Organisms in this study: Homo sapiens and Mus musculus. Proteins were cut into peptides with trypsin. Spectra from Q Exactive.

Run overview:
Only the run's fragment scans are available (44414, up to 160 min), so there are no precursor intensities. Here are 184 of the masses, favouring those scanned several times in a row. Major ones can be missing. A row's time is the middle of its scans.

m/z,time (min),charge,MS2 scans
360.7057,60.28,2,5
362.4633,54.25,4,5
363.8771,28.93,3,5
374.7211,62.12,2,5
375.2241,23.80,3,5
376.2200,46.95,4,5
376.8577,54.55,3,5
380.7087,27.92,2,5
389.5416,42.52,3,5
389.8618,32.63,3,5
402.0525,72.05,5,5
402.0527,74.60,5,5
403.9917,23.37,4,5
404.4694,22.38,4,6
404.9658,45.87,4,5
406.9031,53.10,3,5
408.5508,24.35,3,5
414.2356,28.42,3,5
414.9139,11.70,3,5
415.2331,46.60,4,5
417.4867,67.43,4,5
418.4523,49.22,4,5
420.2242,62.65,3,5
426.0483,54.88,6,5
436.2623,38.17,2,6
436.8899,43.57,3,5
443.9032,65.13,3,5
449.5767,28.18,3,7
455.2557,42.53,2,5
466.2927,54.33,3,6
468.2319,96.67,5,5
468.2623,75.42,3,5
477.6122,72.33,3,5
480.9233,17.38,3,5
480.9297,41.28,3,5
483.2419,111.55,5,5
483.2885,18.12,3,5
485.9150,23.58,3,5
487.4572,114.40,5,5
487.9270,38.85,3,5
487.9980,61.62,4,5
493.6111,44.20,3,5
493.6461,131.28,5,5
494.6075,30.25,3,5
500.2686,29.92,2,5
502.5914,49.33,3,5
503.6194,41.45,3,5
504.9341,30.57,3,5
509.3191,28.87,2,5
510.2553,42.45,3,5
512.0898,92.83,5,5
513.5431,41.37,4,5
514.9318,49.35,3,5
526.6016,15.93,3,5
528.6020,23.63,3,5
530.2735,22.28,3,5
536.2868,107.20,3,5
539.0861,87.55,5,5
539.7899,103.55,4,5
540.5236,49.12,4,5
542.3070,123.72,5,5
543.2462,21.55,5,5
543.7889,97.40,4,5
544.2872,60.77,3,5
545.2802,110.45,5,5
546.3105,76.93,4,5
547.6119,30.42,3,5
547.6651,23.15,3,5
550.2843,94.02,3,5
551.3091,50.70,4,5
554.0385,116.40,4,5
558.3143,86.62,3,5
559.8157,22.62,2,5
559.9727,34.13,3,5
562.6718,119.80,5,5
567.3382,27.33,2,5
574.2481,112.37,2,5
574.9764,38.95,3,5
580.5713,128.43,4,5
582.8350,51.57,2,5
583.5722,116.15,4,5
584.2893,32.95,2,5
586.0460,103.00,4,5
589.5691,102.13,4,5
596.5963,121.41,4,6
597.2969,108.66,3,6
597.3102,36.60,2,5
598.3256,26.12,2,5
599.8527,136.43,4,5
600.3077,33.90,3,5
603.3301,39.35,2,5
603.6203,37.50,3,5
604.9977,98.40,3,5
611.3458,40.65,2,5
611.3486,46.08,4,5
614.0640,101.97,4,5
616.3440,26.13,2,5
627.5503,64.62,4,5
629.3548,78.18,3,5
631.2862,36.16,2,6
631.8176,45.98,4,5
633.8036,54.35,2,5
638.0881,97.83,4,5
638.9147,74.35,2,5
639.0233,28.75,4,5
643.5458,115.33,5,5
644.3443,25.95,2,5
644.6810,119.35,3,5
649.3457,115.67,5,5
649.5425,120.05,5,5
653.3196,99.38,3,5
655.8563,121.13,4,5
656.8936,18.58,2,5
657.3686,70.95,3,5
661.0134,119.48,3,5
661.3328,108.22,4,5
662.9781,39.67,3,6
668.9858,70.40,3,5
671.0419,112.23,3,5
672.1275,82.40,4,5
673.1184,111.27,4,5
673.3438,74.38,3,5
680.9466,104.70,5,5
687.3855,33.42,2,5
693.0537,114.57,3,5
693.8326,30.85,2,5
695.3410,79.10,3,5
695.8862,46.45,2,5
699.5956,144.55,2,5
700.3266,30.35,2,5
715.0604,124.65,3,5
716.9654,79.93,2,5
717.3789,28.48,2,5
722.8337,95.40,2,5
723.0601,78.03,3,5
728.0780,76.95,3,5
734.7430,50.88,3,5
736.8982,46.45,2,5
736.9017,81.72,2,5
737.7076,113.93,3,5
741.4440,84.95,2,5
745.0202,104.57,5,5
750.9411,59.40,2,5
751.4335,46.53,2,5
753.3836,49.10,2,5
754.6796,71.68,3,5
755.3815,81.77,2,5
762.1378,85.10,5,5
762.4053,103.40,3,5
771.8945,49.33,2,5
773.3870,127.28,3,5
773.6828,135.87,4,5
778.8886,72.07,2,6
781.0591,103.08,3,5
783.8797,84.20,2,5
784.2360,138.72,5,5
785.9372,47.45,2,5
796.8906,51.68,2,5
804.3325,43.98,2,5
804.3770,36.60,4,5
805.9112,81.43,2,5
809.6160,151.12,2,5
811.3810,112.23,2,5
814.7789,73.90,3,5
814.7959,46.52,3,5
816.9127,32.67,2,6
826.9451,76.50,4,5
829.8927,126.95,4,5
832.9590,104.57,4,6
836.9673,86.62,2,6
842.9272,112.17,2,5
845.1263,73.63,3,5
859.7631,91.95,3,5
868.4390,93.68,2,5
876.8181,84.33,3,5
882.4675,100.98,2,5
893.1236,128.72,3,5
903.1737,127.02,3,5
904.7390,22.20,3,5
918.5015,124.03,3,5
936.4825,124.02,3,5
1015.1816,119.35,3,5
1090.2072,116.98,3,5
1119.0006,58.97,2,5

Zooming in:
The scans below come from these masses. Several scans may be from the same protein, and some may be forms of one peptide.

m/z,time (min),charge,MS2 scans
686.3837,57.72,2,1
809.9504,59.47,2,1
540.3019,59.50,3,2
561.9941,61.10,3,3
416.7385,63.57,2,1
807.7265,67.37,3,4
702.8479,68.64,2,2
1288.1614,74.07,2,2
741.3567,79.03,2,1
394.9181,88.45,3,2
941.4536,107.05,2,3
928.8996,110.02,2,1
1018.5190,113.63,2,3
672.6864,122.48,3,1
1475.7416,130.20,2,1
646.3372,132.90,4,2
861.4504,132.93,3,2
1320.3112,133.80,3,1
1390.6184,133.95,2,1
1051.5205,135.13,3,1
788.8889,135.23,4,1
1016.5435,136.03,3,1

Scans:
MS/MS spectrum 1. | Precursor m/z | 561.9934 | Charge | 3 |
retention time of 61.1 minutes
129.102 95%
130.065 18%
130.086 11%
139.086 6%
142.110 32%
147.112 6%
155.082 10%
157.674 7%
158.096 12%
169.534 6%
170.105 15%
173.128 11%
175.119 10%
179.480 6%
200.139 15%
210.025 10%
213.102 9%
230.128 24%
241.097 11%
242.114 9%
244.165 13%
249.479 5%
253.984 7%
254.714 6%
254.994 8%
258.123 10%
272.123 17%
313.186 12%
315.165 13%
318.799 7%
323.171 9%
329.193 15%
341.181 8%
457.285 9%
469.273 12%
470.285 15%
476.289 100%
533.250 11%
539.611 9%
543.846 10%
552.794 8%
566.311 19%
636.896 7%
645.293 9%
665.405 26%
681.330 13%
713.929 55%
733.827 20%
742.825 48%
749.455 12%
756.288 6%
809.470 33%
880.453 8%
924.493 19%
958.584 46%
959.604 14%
Candidates:
  WAPGSVKPIYKKGPR - secure
Fragment assignments:
- 175.119: y1 +R
- 329.193: y3 +GP
- 457.285: y4 +K
- 958.584: y8
- 543.846: y9^2 +K
- 636.896: y11^2 +SV
- 665.405: y12^2 +G
- 713.929: y13^2 +P
- 476.289: y13^3
- 749.455: y14^2 +A
- 258.123: b2 +WA
- 230.128: a2
- 242.114: int. PGS
- 341.181: int. PGSV
- 469.273: int. PGSVK

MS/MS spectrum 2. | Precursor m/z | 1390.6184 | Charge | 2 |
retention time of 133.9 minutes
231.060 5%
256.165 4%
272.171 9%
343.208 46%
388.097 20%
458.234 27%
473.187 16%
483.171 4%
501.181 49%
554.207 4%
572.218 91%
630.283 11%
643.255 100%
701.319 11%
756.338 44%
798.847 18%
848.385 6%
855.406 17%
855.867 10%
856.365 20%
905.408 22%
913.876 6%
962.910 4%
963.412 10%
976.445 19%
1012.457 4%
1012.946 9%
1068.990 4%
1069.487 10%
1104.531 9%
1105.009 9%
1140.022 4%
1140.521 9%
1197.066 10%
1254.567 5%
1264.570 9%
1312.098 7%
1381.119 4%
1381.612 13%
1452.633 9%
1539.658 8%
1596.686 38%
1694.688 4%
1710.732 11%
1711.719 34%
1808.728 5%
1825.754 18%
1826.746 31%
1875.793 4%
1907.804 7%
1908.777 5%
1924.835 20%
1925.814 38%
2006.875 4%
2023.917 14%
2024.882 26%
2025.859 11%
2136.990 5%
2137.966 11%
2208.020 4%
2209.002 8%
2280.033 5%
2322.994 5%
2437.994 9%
Candidates: not identified

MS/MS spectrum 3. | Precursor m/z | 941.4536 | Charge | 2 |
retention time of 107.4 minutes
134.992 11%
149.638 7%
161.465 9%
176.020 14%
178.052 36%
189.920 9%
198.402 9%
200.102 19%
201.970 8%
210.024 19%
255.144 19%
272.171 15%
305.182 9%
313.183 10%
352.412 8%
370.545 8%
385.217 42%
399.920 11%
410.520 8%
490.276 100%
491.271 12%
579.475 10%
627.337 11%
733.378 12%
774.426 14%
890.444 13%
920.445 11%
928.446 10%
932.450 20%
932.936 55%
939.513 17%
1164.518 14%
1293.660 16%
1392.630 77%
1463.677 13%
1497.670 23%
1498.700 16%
Candidates:
  RLDEYTQEEIDAFPR - probable
Fragment assignments:
- 272.171: y2 +PR
- 490.276: y4 +AF
- 1497.670: y12
- 385.217: b3 +RLD
- 1164.518: b9
- 1392.630: b11 +ID
- 1463.677: b12 +A
- 255.144: y2-17
- 932.450: prec-18^2
- 932.936: prec-17^2

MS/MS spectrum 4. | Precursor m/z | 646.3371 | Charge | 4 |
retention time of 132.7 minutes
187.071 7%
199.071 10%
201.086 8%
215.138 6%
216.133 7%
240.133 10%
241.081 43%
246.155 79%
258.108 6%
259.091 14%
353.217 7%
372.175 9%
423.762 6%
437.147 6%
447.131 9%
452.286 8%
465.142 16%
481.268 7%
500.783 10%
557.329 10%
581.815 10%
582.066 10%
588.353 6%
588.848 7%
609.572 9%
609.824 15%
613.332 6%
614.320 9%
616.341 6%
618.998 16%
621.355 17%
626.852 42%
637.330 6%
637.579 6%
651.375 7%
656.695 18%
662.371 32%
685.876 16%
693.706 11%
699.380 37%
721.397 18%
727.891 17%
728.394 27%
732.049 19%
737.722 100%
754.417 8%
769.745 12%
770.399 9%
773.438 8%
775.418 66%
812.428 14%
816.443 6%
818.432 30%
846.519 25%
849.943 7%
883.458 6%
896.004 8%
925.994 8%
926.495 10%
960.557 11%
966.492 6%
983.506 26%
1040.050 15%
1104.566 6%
Candidates:
  [+42.0106]-SELDQLRQEAEQLKNQIRDAR - secure
Fragment assignments:
- 246.155: y2 +AR
- 500.783: y8^2
- 557.329: y9^2 +L
- 621.355: y10^2 +Q
- 685.876: y11^2 +E
- 721.397: y12^2 +A
- 481.268: y12^3
- 849.943: y14^2 +QE
- 618.998: y15^3 +R
- 656.695: y16^3 +L
- 699.380: y17^3 +Q
- 737.722: y18^3 +D
- 775.418: y19^3 +L
- 581.815: y19^4
- 818.432: y20^3 +E
- 259.091: b2 +[+42.0106]-SE
- 372.175: b3 +L
- 1040.050: y17-17^2
- 241.081: b2-18
- 187.071: int. DA
- 201.086: int. EA
- 258.108: int. QE
- 582.066: y19^4 13C

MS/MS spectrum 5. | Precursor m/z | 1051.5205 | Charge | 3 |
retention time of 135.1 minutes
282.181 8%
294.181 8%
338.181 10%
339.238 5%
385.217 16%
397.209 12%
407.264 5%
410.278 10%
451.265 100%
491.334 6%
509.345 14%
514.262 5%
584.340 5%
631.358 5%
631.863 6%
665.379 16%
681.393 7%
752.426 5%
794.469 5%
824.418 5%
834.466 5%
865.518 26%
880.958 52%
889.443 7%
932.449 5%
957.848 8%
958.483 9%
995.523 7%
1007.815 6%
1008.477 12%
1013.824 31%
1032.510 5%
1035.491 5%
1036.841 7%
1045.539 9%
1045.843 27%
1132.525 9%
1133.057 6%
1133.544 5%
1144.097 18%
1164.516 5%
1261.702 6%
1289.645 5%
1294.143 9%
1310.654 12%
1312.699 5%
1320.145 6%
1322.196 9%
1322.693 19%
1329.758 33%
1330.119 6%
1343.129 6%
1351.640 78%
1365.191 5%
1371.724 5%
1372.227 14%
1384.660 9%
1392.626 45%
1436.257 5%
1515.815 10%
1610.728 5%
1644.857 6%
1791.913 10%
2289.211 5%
Compared with scan 3, the neutral mass is about 1270.65 Da heavier. The peaks in common include that scan's b3, b9 and b11.
Candidates:
  RLDEYTQEEIDAFPRLWTPPEDYRL - probable
Fragment assignments:
- 451.265: y3 +YRL
- 889.443: y7
- 1289.645: y10 +LWT
- 880.958: y14^2
- 1320.145: y21^2
- 1384.660: y22^2 +E
- 385.217: b3 +RLD
- 514.262: b4 +E
- 1164.516: b9
- 1392.626: b11 +ID
- 1610.728: b13 +AF
- 932.449: b15^2 +PR
- 1294.143: b21^2
- 1351.640: b22^2 +D
- 1343.129: b22-17^2
- 1045.843: prec-17^3

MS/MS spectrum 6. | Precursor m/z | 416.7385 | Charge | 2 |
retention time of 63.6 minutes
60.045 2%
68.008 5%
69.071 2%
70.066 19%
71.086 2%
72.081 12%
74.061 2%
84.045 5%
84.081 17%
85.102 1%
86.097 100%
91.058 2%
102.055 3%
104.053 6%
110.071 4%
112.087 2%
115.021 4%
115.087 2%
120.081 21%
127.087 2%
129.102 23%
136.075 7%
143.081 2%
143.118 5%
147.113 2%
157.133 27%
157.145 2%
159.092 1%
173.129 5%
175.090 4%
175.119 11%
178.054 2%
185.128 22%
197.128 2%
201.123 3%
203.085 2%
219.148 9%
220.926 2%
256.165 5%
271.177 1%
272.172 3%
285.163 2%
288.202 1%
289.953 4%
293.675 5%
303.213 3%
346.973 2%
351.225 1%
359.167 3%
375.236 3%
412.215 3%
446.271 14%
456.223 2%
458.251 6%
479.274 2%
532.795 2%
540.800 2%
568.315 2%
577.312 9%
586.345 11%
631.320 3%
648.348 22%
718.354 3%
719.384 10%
Candidates:
  LAAMASIR - secure
Fragment assignments:
- 175.119: y1 +R
- 288.202: y2 +I
- 375.236: y3 +S
- 446.271: y4 +A
- 577.312: y5 +M
- 648.348: y6 +A
- 719.384: y7 +A
- 185.128: b2 +LA
- 256.165: b3 +A
- 271.177: y2-17
- 631.320: y6-17
- 157.133: a2
- 115.087: int. AA-28
- 143.081: int. AA
- 173.129: int. SI-28
- 175.090: int. AM-28
- 201.123: int. SI
- 203.085: int. AM
- 60.045: immonium S
- 86.097: immonium L/I
- 104.053: immonium M
- 112.087: immonium R-17

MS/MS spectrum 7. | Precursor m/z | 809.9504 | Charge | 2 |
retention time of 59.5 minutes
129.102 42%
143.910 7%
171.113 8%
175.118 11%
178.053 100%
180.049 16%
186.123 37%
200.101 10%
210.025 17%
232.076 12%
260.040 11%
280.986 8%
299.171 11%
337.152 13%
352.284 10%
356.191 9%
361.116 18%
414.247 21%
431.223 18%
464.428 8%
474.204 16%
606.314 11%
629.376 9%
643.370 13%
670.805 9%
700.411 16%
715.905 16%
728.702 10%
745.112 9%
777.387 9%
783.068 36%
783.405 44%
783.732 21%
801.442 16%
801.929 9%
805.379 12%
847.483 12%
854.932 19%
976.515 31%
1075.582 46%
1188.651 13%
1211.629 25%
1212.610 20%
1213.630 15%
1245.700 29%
Candidates:
  STGKGIVEFASKPAAR - secure
Fragment assignments:
- 175.118: y1 +R
- 414.247: y4 +PAA
- 629.376: y6 +SK
- 700.411: y7 +A
- 847.483: y8 +F
- 976.515: y9 +E
- 1075.582: y10 +V
- 1188.651: y11 +I
- 1245.700: y12 +G
- 715.905: y14^2 +GK
- 431.223: b5
- 643.370: b7 +IV
- 356.191: b4-18
- 801.442: prec-17^2

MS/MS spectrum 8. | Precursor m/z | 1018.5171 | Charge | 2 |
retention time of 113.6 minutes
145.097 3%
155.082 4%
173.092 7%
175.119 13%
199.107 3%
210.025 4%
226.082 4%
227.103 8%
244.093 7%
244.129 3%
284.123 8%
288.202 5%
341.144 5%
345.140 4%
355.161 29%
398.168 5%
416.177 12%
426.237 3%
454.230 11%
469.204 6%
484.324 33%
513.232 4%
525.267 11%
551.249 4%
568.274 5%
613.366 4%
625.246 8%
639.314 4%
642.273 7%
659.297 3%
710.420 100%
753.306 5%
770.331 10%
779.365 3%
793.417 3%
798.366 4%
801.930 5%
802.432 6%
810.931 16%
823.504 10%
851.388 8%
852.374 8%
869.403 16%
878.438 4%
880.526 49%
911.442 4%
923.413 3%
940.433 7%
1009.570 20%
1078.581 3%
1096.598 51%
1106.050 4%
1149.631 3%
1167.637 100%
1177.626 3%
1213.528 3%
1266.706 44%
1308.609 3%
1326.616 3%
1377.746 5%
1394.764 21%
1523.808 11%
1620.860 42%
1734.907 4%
Candidates:
  ATENPEQVASEGLPEPVLR - secure
Fragment assignments:
- 175.119: y1 +R
- 288.202: y2 +L
- 484.324: y4 +PV
- 613.366: y5 +E
- 710.420: y6 +P
- 823.504: y7 +L
- 880.526: y8 +G
- 1009.570: y9 +E
- 1096.598: y10 +S
- 1167.637: y11 +A
- 1266.706: y12 +V
- 1394.764: y13 +Q
- 1523.808: y14 +E
- 1620.860: y15 +P
- 810.931: y15^2
- 1734.907: y16 +N
- 173.092: b2 +AT
- 416.177: b4 +EN
- 513.232: b5 +P
- 642.273: b6 +E
- 770.331: b7 +Q
- 869.403: b8 +V
- 940.433: b9 +A
- 1213.528: b12 +SEG
- 1326.616: b13 +L
- 1078.581: y10-18
- 1149.631: y11-18
- 1377.746: y13-17
- 801.930: y15-18^2
- 155.082: b2-18
- 284.123: b3-18
- 398.168: b4-18
- 625.246: b6-17
- 753.306: b7-17
- 851.388: b8-18
- 852.374: b8-17
- 923.413: b9-17
- 1308.609: b13-18
- 145.097: a2
- 199.107: int. PE-28
- 226.082: int. EN-18
- 227.103: int. PE
- 244.093: int. EN
- 341.144: int. ENP
- 345.140: int. TEN
- 355.161: int. PEQ
- 454.230: int. PEQV
- 469.204: int. NPEQ
- 525.267: int. PEQVA
- 802.432: y15-18^2 13C

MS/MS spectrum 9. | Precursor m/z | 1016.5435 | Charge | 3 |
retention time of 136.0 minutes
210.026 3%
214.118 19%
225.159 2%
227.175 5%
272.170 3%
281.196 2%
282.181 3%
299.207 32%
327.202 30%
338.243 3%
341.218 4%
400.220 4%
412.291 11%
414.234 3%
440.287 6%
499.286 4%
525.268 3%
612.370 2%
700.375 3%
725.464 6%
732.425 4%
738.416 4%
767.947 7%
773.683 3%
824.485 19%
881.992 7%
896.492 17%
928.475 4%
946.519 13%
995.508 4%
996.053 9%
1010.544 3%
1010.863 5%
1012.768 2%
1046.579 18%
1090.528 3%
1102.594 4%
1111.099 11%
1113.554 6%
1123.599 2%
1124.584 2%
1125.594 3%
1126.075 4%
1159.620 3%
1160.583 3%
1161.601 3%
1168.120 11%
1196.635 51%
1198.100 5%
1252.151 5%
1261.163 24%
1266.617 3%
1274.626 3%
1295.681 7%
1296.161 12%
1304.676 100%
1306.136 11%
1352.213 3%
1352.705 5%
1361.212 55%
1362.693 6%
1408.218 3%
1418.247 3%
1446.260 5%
Candidates:
  GVGIISEGNETVEDIAARLNIPVSQVNPR - secure
Fragment assignments:
- 272.170: y2 +PR
- 700.375: y6
- 400.220: y7^2 +V
- 896.492: y8 +P
- 732.425: y13^2
- 767.947: y14^2 +A
- 824.485: y15^2 +I
- 881.992: y16^2 +D
- 946.519: y17^2 +E
- 996.053: y18^2 +V
- 1046.579: y19^2 +T
- 1111.099: y20^2 +E
- 1168.120: y21^2 +N
- 1196.635: y22^2 +G
- 1261.163: y23^2 +E
- 1304.676: y24^2 +S
- 1361.212: y25^2 +I
- 1446.260: y27^2 +GI
- 214.118: b3 +GVG
- 327.202: b4 +I
- 440.287: b5 +I
- 1102.594: y20-17^2
- 1159.620: y21-17^2
- 1252.151: y23-18^2
- 1296.161: y24-17^2
- 1352.213: y25-18^2
- 1352.705: y25-17^2
- 299.207: a4
- 412.291: a5
- 1010.544: prec-18^3
- 1010.863: prec-17^3
- 227.175: int. II
- 341.218: int. LNI
- 414.234: int. VSQV

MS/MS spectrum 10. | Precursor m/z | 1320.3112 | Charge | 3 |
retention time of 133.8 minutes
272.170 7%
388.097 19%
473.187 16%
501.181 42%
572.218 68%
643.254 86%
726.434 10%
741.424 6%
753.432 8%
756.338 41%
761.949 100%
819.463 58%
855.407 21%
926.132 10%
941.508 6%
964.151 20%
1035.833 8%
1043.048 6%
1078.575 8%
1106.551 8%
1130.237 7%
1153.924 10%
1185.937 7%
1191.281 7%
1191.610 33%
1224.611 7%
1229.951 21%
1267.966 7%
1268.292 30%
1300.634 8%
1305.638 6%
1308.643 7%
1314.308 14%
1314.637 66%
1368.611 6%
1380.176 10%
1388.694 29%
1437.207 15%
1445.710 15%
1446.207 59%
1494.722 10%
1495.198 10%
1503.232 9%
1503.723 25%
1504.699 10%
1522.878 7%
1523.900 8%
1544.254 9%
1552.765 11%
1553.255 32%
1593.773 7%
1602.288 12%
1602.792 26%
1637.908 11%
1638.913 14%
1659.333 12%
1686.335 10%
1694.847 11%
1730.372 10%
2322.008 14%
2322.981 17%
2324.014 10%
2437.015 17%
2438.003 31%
Candidates:
  [+42.0106]-DDDIAALVVDNGSGMC[+57.0215]KAGFAGDDAPRAVFPSIVGRPR - probable
Fragment assignments:
- 272.170: y2 +PR
- 726.434: y13^2
- 1522.878: y14 +A
- 761.949: y14^2
- 1637.908: y15 +D
- 819.463: y15^2
- 1043.048: y20^2
- 1078.575: y21^2 +A
- 1388.694: y27^2
- 1445.710: y28^2 +N
- 1503.232: y29^2 +D
- 1552.765: y30^2 +V
- 1602.288: y31^2 +V
- 1191.281: y35^3
- 1267.966: y37^3 +DD
- 388.097: b3 +[+42.0106]-DDD
- 501.181: b4 +I
- 572.218: b5 +A
- 643.254: b6 +A
- 756.338: b7 +L
- 855.407: b8 +V
- 2322.008: b23
- 2437.015: b24 +D
- 753.432: y14-17^2
- 1380.176: y27-17^2
- 1437.207: y28-17^2
- 1494.722: y29-17^2
- 1544.254: y30-17^2
- 1593.773: y31-17^2
- 473.187: a4
- 1314.308: prec-18^3
- 1314.637: prec-17^3
- 1268.292: y37^3 13C
- 1503.723: y29^2 13C
- 1553.255: y30^2 13C
- 1602.792: y31^2 13C
- 1638.913: y15 13C
- 2438.003: b24 13C

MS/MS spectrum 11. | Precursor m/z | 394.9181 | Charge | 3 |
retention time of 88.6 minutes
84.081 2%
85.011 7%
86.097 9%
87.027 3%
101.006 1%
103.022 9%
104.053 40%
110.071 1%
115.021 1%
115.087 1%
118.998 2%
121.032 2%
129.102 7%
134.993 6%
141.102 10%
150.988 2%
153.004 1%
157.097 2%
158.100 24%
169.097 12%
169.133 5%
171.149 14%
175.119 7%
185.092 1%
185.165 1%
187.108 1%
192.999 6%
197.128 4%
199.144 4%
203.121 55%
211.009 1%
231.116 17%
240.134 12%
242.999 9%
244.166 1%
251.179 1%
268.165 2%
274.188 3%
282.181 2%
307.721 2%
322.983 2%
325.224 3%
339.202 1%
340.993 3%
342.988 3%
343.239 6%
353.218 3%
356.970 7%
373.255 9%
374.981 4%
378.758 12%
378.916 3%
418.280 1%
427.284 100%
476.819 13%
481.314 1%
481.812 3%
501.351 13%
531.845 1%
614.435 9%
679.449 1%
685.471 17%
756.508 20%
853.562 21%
Candidates:
  MVVPAALKVVR - secure
Fragment assignments:
- 175.119: y1 +R
- 274.188: y2 +V
- 373.255: y3 +V
- 501.351: y4 +K
- 251.179: y4^2
- 614.435: y5 +L
- 307.721: y5^2
- 685.471: y6 +A
- 343.239: y6^2
- 756.508: y7 +A
- 378.758: y7^2
- 853.562: y8 +P
- 427.284: y8^2
- 476.819: y9^2 +V
- 231.116: b2 +MV
- 203.121: a2
- 141.102: int. PA-28
- 169.097: int. PA
- 169.133: int. VP-28
- 171.149: int. VV-28
- 197.128: int. VP
- 199.144: int. VV
- 240.134: int. PAA
- 268.165: int. VPA
- 339.202: int. VPAA
- 353.218: int. PAAL
- 481.314: int. PAALK
- 84.081: immonium K-17
- 86.097: immonium L/I
- 104.053: immonium M

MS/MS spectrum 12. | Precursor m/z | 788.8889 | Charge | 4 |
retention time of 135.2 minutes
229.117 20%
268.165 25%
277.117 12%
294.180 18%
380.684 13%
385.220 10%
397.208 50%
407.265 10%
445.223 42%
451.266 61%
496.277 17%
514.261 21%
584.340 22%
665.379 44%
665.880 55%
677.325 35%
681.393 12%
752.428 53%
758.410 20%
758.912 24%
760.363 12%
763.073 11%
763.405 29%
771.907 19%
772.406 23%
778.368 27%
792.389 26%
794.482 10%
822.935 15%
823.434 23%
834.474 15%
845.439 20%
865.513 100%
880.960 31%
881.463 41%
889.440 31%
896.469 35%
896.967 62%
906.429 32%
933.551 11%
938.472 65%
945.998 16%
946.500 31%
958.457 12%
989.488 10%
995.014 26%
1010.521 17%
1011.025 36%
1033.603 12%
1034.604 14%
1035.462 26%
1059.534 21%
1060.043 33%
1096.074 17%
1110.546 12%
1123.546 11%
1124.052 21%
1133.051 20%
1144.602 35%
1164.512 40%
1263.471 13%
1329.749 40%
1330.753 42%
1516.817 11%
The same neutral mass as scan 5, in a different charge state and at about the same time. Recurring here: that scan's b3, b4, b9, y3, y7 and y14^2.
Candidates:
  RLDEYTQEEIDAFPRLWTPPEDYRL - secure
Fragment assignments:
- 451.266: y3 +YRL
- 792.389: y6 +PED
- 889.440: y7 +P
- 445.223: y7^2
- 771.907: y12^2
- 845.439: y13^2 +F
- 880.960: y14^2 +A
- 938.472: y15^2 +D
- 995.014: y16^2 +I
- 1059.534: y17^2 +E
- 1124.052: y18^2 +E
- 385.220: b3 +RLD
- 514.261: b4 +E
- 677.325: b5 +Y
- 778.368: b6 +T
- 906.429: b7 +Q
- 1035.462: b8 +E
- 1164.512: b9 +E
- 760.363: b6-18
- 380.684: b6-18^2
- 1123.546: b18-18^2
- 772.406: y12^2 13C
- 881.463: y14^2 13C
- 1060.043: y17^2 13C

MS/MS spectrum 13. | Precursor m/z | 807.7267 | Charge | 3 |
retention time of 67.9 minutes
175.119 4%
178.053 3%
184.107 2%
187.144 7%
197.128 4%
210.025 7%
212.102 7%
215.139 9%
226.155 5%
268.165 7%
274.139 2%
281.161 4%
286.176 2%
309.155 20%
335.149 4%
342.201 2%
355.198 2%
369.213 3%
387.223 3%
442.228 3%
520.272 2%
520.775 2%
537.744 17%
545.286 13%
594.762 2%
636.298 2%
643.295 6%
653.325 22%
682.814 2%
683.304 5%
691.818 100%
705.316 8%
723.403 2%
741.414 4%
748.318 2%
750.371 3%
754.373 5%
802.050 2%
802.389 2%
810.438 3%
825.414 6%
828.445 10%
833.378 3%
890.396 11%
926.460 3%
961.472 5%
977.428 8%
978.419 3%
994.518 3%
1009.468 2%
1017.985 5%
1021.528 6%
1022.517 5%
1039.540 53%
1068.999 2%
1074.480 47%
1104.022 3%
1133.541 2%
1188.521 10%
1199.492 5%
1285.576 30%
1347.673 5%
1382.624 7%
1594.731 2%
Candidates:
  ITATPKESPNPPNPSGQC[+57.0215]PIC[+57.0215]R - secure
Fragment assignments:
- 175.119: y1 +R
- 335.149: y2 +C[+57.0215]
- 545.286: y4 +PI
- 705.316: y5 +C[+57.0215]
- 833.378: y6 +Q
- 890.396: y7 +G
- 977.428: y8 +S
- 1074.480: y9 +P
- 537.744: y9^2
- 1188.521: y10 +N
- 594.762: y10^2
- 1285.576: y11 +P
- 643.295: y11^2
- 1382.624: y12 +P
- 691.818: y12^2
- 1017.985: y18^2
- 1104.022: y20^2 +AT
- 215.139: b2 +IT
- 286.176: b3 +A
- 387.223: b4 +T
- 741.414: b7 +PKE
- 828.445: b8 +S
- 1039.540: b10 +PN
- 520.272: b10^2
- 682.814: y12-18^2
- 683.304: y12-17^2
- 1009.468: y18-17^2
- 197.128: b2-18
- 268.165: b3-18
- 369.213: b4-18
- 723.403: b7-18
- 810.438: b8-18
- 1021.528: b10-18
- 1022.517: b10-17
- 187.144: a2
- 802.050: prec-17^3
- 184.107: int. PN-28
- 212.102: int. PN
- 226.155: int. PK
- 274.139: int. TAT
- 309.155: int. PNP
- 355.198: int. PKE
- 442.228: int. PKES
- 653.325: int. PKESPN
- 520.775: b10^2 13C
- 802.389: prec-17^3 13C

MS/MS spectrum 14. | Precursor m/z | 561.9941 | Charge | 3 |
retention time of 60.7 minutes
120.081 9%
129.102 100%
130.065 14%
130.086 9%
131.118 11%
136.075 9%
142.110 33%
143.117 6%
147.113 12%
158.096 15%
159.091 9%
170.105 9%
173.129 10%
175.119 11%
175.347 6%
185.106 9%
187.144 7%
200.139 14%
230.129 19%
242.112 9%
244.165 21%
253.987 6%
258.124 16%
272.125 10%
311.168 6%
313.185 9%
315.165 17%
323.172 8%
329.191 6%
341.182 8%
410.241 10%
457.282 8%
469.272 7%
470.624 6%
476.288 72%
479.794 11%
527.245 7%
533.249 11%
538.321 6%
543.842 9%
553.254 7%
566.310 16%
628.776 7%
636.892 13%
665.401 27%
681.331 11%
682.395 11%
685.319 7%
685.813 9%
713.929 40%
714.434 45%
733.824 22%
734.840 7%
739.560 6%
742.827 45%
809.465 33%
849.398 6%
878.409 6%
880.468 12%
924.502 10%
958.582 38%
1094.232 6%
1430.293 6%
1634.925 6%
The same precursor as scan 1 and at about the same time. The peaks in common include scan 1's y3, y4, y8, y9^2, y11^2, y12^2, y13^2 and y13^3.
Candidates:
  WAPGSVKPIYKKGPR - secure
Fragment assignments:
- 175.119: y1 +R
- 329.191: y3 +GP
- 457.282: y4 +K
- 958.582: y8
- 479.794: y8^2
- 543.842: y9^2 +K
- 636.892: y11^2 +SV
- 665.401: y12^2 +G
- 713.929: y13^2 +P
- 476.288: y13^3
- 258.124: b2 +WA
- 230.129: a2
- 242.112: int. PGS
- 341.182: int. PGSV
- 136.075: immonium Y
- 159.091: immonium W
- 714.434: y13^2 13C

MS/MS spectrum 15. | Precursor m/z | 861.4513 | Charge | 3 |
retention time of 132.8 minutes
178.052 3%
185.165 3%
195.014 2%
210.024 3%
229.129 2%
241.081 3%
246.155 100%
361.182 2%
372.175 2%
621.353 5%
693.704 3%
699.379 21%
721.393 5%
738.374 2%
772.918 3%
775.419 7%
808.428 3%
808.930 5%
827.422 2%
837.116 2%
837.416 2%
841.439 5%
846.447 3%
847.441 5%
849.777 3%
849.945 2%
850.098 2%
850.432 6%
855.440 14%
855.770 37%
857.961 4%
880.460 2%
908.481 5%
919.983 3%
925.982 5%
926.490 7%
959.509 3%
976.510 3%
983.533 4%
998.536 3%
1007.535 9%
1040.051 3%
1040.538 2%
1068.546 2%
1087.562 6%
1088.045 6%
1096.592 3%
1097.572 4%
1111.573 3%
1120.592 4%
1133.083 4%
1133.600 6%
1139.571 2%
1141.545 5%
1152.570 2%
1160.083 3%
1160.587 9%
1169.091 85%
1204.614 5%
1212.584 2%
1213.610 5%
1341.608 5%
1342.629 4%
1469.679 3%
The same neutral mass as scan 4, at another charge and at about the same time. Shared peaks include scan 4's b3, y2, y10^2, y12^2, y14^2 and y19^3.
Candidates:
  [+42.0106]-SELDQLRQEAEQLKNQIRDAR - probable
Fragment assignments:
- 246.155: y2 +AR
- 361.182: y3 +D
- 621.353: y10^2
- 721.393: y12^2 +AE
- 849.945: y14^2 +QE
- 775.419: y19^3
- 372.175: b3 +[+42.0106]-SEL
- 1141.545: b9
- 1212.584: b10 +A
- 1341.608: b11 +E
- 1469.679: b12 +Q
- 1111.573: b18^2
- 1169.091: b19^2 +D
- 1204.614: b20^2 +A
- 229.129: y2-17
- 983.533: y8-17
- 841.439: y14-17^2
- 1040.051: y17-17^2
- 1097.572: y18-17^2
- 241.081: b2-18
- 1160.083: b19-18^2
- 1160.587: b19-17^2
- 855.440: prec-18^3
- 855.770: prec-17^3

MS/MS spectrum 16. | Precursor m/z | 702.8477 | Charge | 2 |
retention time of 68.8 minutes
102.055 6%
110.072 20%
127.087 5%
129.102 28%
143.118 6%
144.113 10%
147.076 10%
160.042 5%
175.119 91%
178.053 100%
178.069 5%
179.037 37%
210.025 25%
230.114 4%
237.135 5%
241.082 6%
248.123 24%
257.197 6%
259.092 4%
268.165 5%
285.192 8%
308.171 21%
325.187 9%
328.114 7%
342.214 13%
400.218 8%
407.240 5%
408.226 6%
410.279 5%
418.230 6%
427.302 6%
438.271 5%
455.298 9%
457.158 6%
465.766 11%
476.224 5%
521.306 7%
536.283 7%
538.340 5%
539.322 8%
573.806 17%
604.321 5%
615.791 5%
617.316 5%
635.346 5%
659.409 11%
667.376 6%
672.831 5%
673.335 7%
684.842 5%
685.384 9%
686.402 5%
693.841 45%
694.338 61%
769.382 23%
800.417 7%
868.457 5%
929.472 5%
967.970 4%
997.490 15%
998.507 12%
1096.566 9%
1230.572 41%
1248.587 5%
Candidates:
  [+42.0106]-SESELGRKWDR - secure
Fragment assignments:
- 175.119: y1 +R
- 476.224: y3 +WD
- 604.321: y4 +K
- 465.766: y7^2 +LGR
- 573.806: y9^2 +SE
- 259.092: b2 +[+42.0106]-SE
- 929.472: b8
- 1230.572: b10 +WD
- 615.791: b10^2
- 800.417: y6-17
- 400.218: y6-18^2
- 241.082: b2-18
- 328.114: b3-18
- 457.158: b4-18
- 102.055: a1
- 693.841: prec-18^2
- 694.338: prec-17^2

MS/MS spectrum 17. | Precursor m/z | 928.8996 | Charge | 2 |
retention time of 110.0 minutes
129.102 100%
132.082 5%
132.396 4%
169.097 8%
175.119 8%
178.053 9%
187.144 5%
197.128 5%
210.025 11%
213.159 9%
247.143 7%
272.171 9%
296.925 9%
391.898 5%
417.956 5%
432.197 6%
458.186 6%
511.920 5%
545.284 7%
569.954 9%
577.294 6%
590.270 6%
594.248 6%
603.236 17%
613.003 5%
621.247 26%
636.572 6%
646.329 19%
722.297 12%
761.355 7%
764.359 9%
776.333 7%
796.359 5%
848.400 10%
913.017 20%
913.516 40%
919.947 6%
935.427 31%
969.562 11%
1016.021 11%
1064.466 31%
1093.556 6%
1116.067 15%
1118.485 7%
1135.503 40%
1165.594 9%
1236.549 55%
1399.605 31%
Candidates:
  C[+39.9949]WKYTAESSDTLC[+57.0215]PR - favoured
Fragment assignments:
- 175.119: y1 +R
- 272.171: y2 +P
- 432.197: y3 +C[+57.0215]
- 545.284: y4 +L
- 646.329: y5 +T
- 761.355: y6 +D
- 848.400: y7 +S
- 935.427: y8 +S
- 1064.466: y9 +E
- 1135.503: y10 +A
- 1236.549: y11 +T
- 1399.605: y12 +Y
- 764.359: y13^2 +K
- 458.186: b3 +C[+39.9949]WK
- 621.247: b4 +Y
- 722.297: b5 +T
- 1118.485: y10-17
- 603.236: b4-18

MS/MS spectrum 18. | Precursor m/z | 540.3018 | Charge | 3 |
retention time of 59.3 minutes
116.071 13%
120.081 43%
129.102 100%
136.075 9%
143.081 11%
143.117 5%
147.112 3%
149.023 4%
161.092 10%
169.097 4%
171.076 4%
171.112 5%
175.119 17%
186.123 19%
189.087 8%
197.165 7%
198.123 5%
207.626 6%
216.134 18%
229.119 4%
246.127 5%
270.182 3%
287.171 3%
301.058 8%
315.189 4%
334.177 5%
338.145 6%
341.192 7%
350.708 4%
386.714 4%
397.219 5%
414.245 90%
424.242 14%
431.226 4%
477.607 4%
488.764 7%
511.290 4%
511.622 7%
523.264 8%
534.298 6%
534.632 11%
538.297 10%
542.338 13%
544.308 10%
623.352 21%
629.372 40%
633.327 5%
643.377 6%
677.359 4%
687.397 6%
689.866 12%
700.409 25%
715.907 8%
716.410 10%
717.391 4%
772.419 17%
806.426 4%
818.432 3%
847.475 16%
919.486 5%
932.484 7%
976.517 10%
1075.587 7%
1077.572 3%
Same neutral mass as scan 7, in a different charge state and at about the same time. The peaks in common include that scan's y1, y4, y6, y7, y8, y9, y10 and y14^2.
Candidates:
  STGKGIVEFASKPAAR - secure
Fragment assignments:
- 175.119: y1 +R
- 414.245: y4 +PAA
- 207.626: y4^2
- 542.338: y5 +K
- 629.372: y6 +S
- 315.189: y6^2
- 700.409: y7 +A
- 350.708: y7^2
- 847.475: y8 +F
- 424.242: y8^2
- 976.517: y9 +E
- 488.764: y9^2
- 1075.587: y10 +V
- 538.297: y10^2
- 623.352: y12^2 +GI
- 687.397: y13^2 +K
- 715.907: y14^2 +G
- 477.607: y14^3
- 511.290: y15^3 +T
- 189.087: b2 +ST
- 431.226: b5 +GKG
- 544.308: b6 +I
- 643.377: b7 +V
- 772.419: b8 +E
- 386.714: b8^2
- 919.486: b9 +F
- 397.219: y4-17
- 171.076: b2-18
- 161.092: a2
- 534.298: prec-18^3
- 143.081: int. AA
- 143.117: int. GI-28
- 169.097: int. PA
- 171.112: int. GI
- 186.123: int. GK
- 198.123: int. SK-18
- 216.134: int. SK
- 229.119: int. VE
- 270.182: int. GIV
- 287.171: int. TGK
- 120.081: immonium F
- 511.622: y15^3 13C
- 534.632: prec-18^3 13C
- 716.410: y14^2 13C

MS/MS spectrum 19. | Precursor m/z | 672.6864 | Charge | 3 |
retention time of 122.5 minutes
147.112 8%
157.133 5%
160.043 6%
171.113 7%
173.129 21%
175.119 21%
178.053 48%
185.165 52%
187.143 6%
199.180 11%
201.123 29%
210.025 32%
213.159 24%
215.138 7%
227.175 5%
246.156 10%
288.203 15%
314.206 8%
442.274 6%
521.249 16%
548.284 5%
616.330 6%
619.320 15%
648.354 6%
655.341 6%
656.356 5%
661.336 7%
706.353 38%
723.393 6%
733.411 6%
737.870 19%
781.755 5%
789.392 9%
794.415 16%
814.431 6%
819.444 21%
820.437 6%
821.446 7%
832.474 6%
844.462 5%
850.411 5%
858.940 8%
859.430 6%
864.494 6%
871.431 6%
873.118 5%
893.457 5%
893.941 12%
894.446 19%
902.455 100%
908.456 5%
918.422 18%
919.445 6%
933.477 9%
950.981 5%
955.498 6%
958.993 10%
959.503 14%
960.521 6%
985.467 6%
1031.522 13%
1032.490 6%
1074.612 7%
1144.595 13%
Candidates:
  VLSELGREAQNLSAMEIR - probable
Fragment assignments:
- 175.119: y1 +R
- 288.203: y2 +I
- 548.284: y4 +ME
- 619.320: y5 +A
- 706.353: y6 +S
- 819.444: y7 +L
- 933.477: y8 +N
- 737.870: y13^2
- 794.415: y14^2 +L
- 858.940: y15^2 +E
- 902.455: y16^2 +S
- 958.993: y17^2 +L
- 213.159: b2 +VL
- 850.411: y15-17^2
- 893.457: y16-18^2
- 893.941: y16-17^2
- 185.165: a2
- 171.113: int. LG
- 173.129: int. LS-28
- 201.123: int. LS
- 894.446: y16-17^2 13C
- 959.503: y17^2 13C

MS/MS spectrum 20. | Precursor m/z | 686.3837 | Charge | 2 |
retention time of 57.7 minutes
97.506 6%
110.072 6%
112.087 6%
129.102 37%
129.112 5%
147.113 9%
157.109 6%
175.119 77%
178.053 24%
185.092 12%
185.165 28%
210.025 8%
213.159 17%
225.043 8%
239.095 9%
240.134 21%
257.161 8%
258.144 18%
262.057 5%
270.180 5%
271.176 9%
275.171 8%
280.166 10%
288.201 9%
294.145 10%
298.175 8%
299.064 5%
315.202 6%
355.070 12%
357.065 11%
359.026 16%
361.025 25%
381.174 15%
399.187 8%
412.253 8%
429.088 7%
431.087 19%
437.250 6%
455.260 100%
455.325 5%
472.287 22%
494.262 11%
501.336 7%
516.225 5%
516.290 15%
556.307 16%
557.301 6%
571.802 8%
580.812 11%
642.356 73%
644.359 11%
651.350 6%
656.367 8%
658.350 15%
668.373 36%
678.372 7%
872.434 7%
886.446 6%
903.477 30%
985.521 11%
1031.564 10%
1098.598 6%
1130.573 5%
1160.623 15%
Candidates: none found
Part of the spectrum fits: LVEKGETDLIQK (2+, m/z 686.89): y1 147.113, b2 213.159, y2 275.171, y4 501.336, b8 872.434, y8 903.477, b9 985.521, b10 1098.598, y10 1160.623

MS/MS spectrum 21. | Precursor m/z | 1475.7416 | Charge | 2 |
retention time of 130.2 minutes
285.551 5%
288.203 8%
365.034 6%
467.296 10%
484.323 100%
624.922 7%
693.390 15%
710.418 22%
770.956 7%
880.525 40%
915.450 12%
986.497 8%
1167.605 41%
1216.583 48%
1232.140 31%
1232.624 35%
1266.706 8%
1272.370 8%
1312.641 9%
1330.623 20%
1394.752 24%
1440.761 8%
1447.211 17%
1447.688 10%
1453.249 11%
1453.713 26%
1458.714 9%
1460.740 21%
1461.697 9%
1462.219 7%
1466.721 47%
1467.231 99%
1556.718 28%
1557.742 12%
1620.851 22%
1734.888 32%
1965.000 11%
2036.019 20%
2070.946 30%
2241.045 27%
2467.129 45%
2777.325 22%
Relative to scan 8, this peptide measures about 914.45 Da heavier. The peaks in common include scan 8's y2, y4, y6, y8, y12, y13, y15 and y16. Shifted by that mass: that scan's b4 to 1330.623 (b13 here), b6 to 1556.718 (b15 here), b13 to 2241.045 (b22 here).
Candidates:
  SSLAEEAARATENPEQVASEGLPEPVLR - probable
Fragment assignments:
- 288.203: y2 +LR
- 484.323: y4 +PV
- 710.418: y6 +PE
- 880.525: y8 +GL
- 1266.706: y12
- 1394.752: y13 +Q
- 1620.851: y15 +PE
- 1734.888: y16 +N
- 1965.000: y18 +TE
- 2036.019: y19 +A
- 1167.605: y22^2 +AAR
- 1232.140: y23^2 +E
- 915.450: b9
- 986.497: b10 +A
- 1216.583: b12 +TE
- 1330.623: b13 +N
- 1556.718: b15 +PE
- 2070.946: b20
- 2241.045: b22 +GL
- 2467.129: b24 +PE
- 467.296: y4-17
- 693.390: y6-17
- 1466.721: prec-18^2
- 1467.231: prec-17^2

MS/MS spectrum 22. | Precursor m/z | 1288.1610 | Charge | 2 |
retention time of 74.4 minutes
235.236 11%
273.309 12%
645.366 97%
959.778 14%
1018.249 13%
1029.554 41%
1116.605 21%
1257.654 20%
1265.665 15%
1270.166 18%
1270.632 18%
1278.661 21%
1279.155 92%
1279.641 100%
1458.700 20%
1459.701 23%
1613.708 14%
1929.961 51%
Candidates: unidentified

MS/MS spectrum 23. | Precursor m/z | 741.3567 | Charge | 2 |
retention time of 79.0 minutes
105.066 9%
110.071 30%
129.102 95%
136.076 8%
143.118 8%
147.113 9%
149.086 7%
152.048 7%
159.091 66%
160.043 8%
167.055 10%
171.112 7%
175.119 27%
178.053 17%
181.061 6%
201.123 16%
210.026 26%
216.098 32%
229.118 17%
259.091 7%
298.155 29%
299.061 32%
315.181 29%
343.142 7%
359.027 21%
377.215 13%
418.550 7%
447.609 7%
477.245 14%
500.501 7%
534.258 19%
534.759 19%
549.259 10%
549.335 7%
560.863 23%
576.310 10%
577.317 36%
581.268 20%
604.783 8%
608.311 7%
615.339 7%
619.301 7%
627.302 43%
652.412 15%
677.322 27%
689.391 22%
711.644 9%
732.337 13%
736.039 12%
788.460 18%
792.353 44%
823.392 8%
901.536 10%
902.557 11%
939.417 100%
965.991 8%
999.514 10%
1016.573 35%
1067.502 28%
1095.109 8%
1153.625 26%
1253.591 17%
Candidates:
  VEWKFDQGDTTR - secure
Fragment assignments:
- 175.119: y1 +R
- 377.215: y3 +TT
- 549.259: y5 +GD
- 677.322: y6 +Q
- 792.353: y7 +D
- 939.417: y8 +F
- 1067.502: y9 +K
- 534.258: y9^2
- 1253.591: y10 +W
- 627.302: y10^2
- 229.118: b2 +VE
- 201.123: a2
- 159.091: immonium W
- 534.759: y9^2 13C

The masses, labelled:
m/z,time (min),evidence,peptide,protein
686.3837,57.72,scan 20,unassigned,-
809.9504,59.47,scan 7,STGKGIVEFASKPAAR,SFPQ
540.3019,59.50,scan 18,STGKGIVEFASKPAAR,SFPQ
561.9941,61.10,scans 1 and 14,WAPGSVKPIYKKGPR,MRPS18A
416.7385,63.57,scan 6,LAAMASIR,MRPL13
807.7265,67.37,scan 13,ITATPKESPNPPNPSGQC[+57.0215]PIC[+57.0215]R,MRPS18A
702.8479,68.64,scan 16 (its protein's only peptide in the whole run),[+42.0106]-SESELGRKWDR,MICOS10 (rests on one peptide)
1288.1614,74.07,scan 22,unassigned,-
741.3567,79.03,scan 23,VEWKFDQGDTTR,F11R
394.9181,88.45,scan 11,MVVPAALKVVR,RPL13A (or a close relative)
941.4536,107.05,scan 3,RLDEYTQEEIDAFPR,MRPL13
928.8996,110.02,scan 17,C[+39.9949]WKYTAESSDTLC[+57.0215]PR (uncertain),"IARS2, if the peptide is right"
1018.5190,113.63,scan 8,ATENPEQVASEGLPEPVLR,MRPL4
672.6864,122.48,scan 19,VLSELGREAQNLSAMEIR,IARS2
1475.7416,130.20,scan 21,SSLAEEAARATENPEQVASEGLPEPVLR,MRPL4
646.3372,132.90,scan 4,[+42.0106]-SELDQLRQEAEQLKNQIRDAR,GNB1
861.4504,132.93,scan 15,[+42.0106]-SELDQLRQEAEQLKNQIRDAR,GNB1
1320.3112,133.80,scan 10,[+42.0106]-DDDIAALVVDNGSGMC[+57.0215]KAGFAGDDAPRAVFPSIVGRPR,ACTB
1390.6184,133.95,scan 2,unassigned,-
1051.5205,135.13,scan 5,RLDEYTQEEIDAFPRLWTPPEDYRL,MRPL13
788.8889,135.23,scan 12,RLDEYTQEEIDAFPRLWTPPEDYRL,MRPL13
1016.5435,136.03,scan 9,GVGIISEGNETVEDIAARLNIPVSQVNPR,ATP1A1 (or a close relative)

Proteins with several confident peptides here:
- Scans 1, 13 and 14: 2 peptides of Large ribosomal subunit protein mL66 (MRPS18A, Q9NVS2). These scans cover residues 53-74 and 154-168 of its 196 residues.
- Scans 3, 5, 6 and 12: 3 peptides of Large ribosomal subunit protein uL13m (MRPL13, Q9BYD1). These scans cover residues 31-38 and 154-178 of its 178 residues.
- Scans 8 and 21: 2 peptides of Large ribosomal subunit protein uL4m (MRPL4, Q9BYD3). These scans cover residues 22-49 of its 311 residues.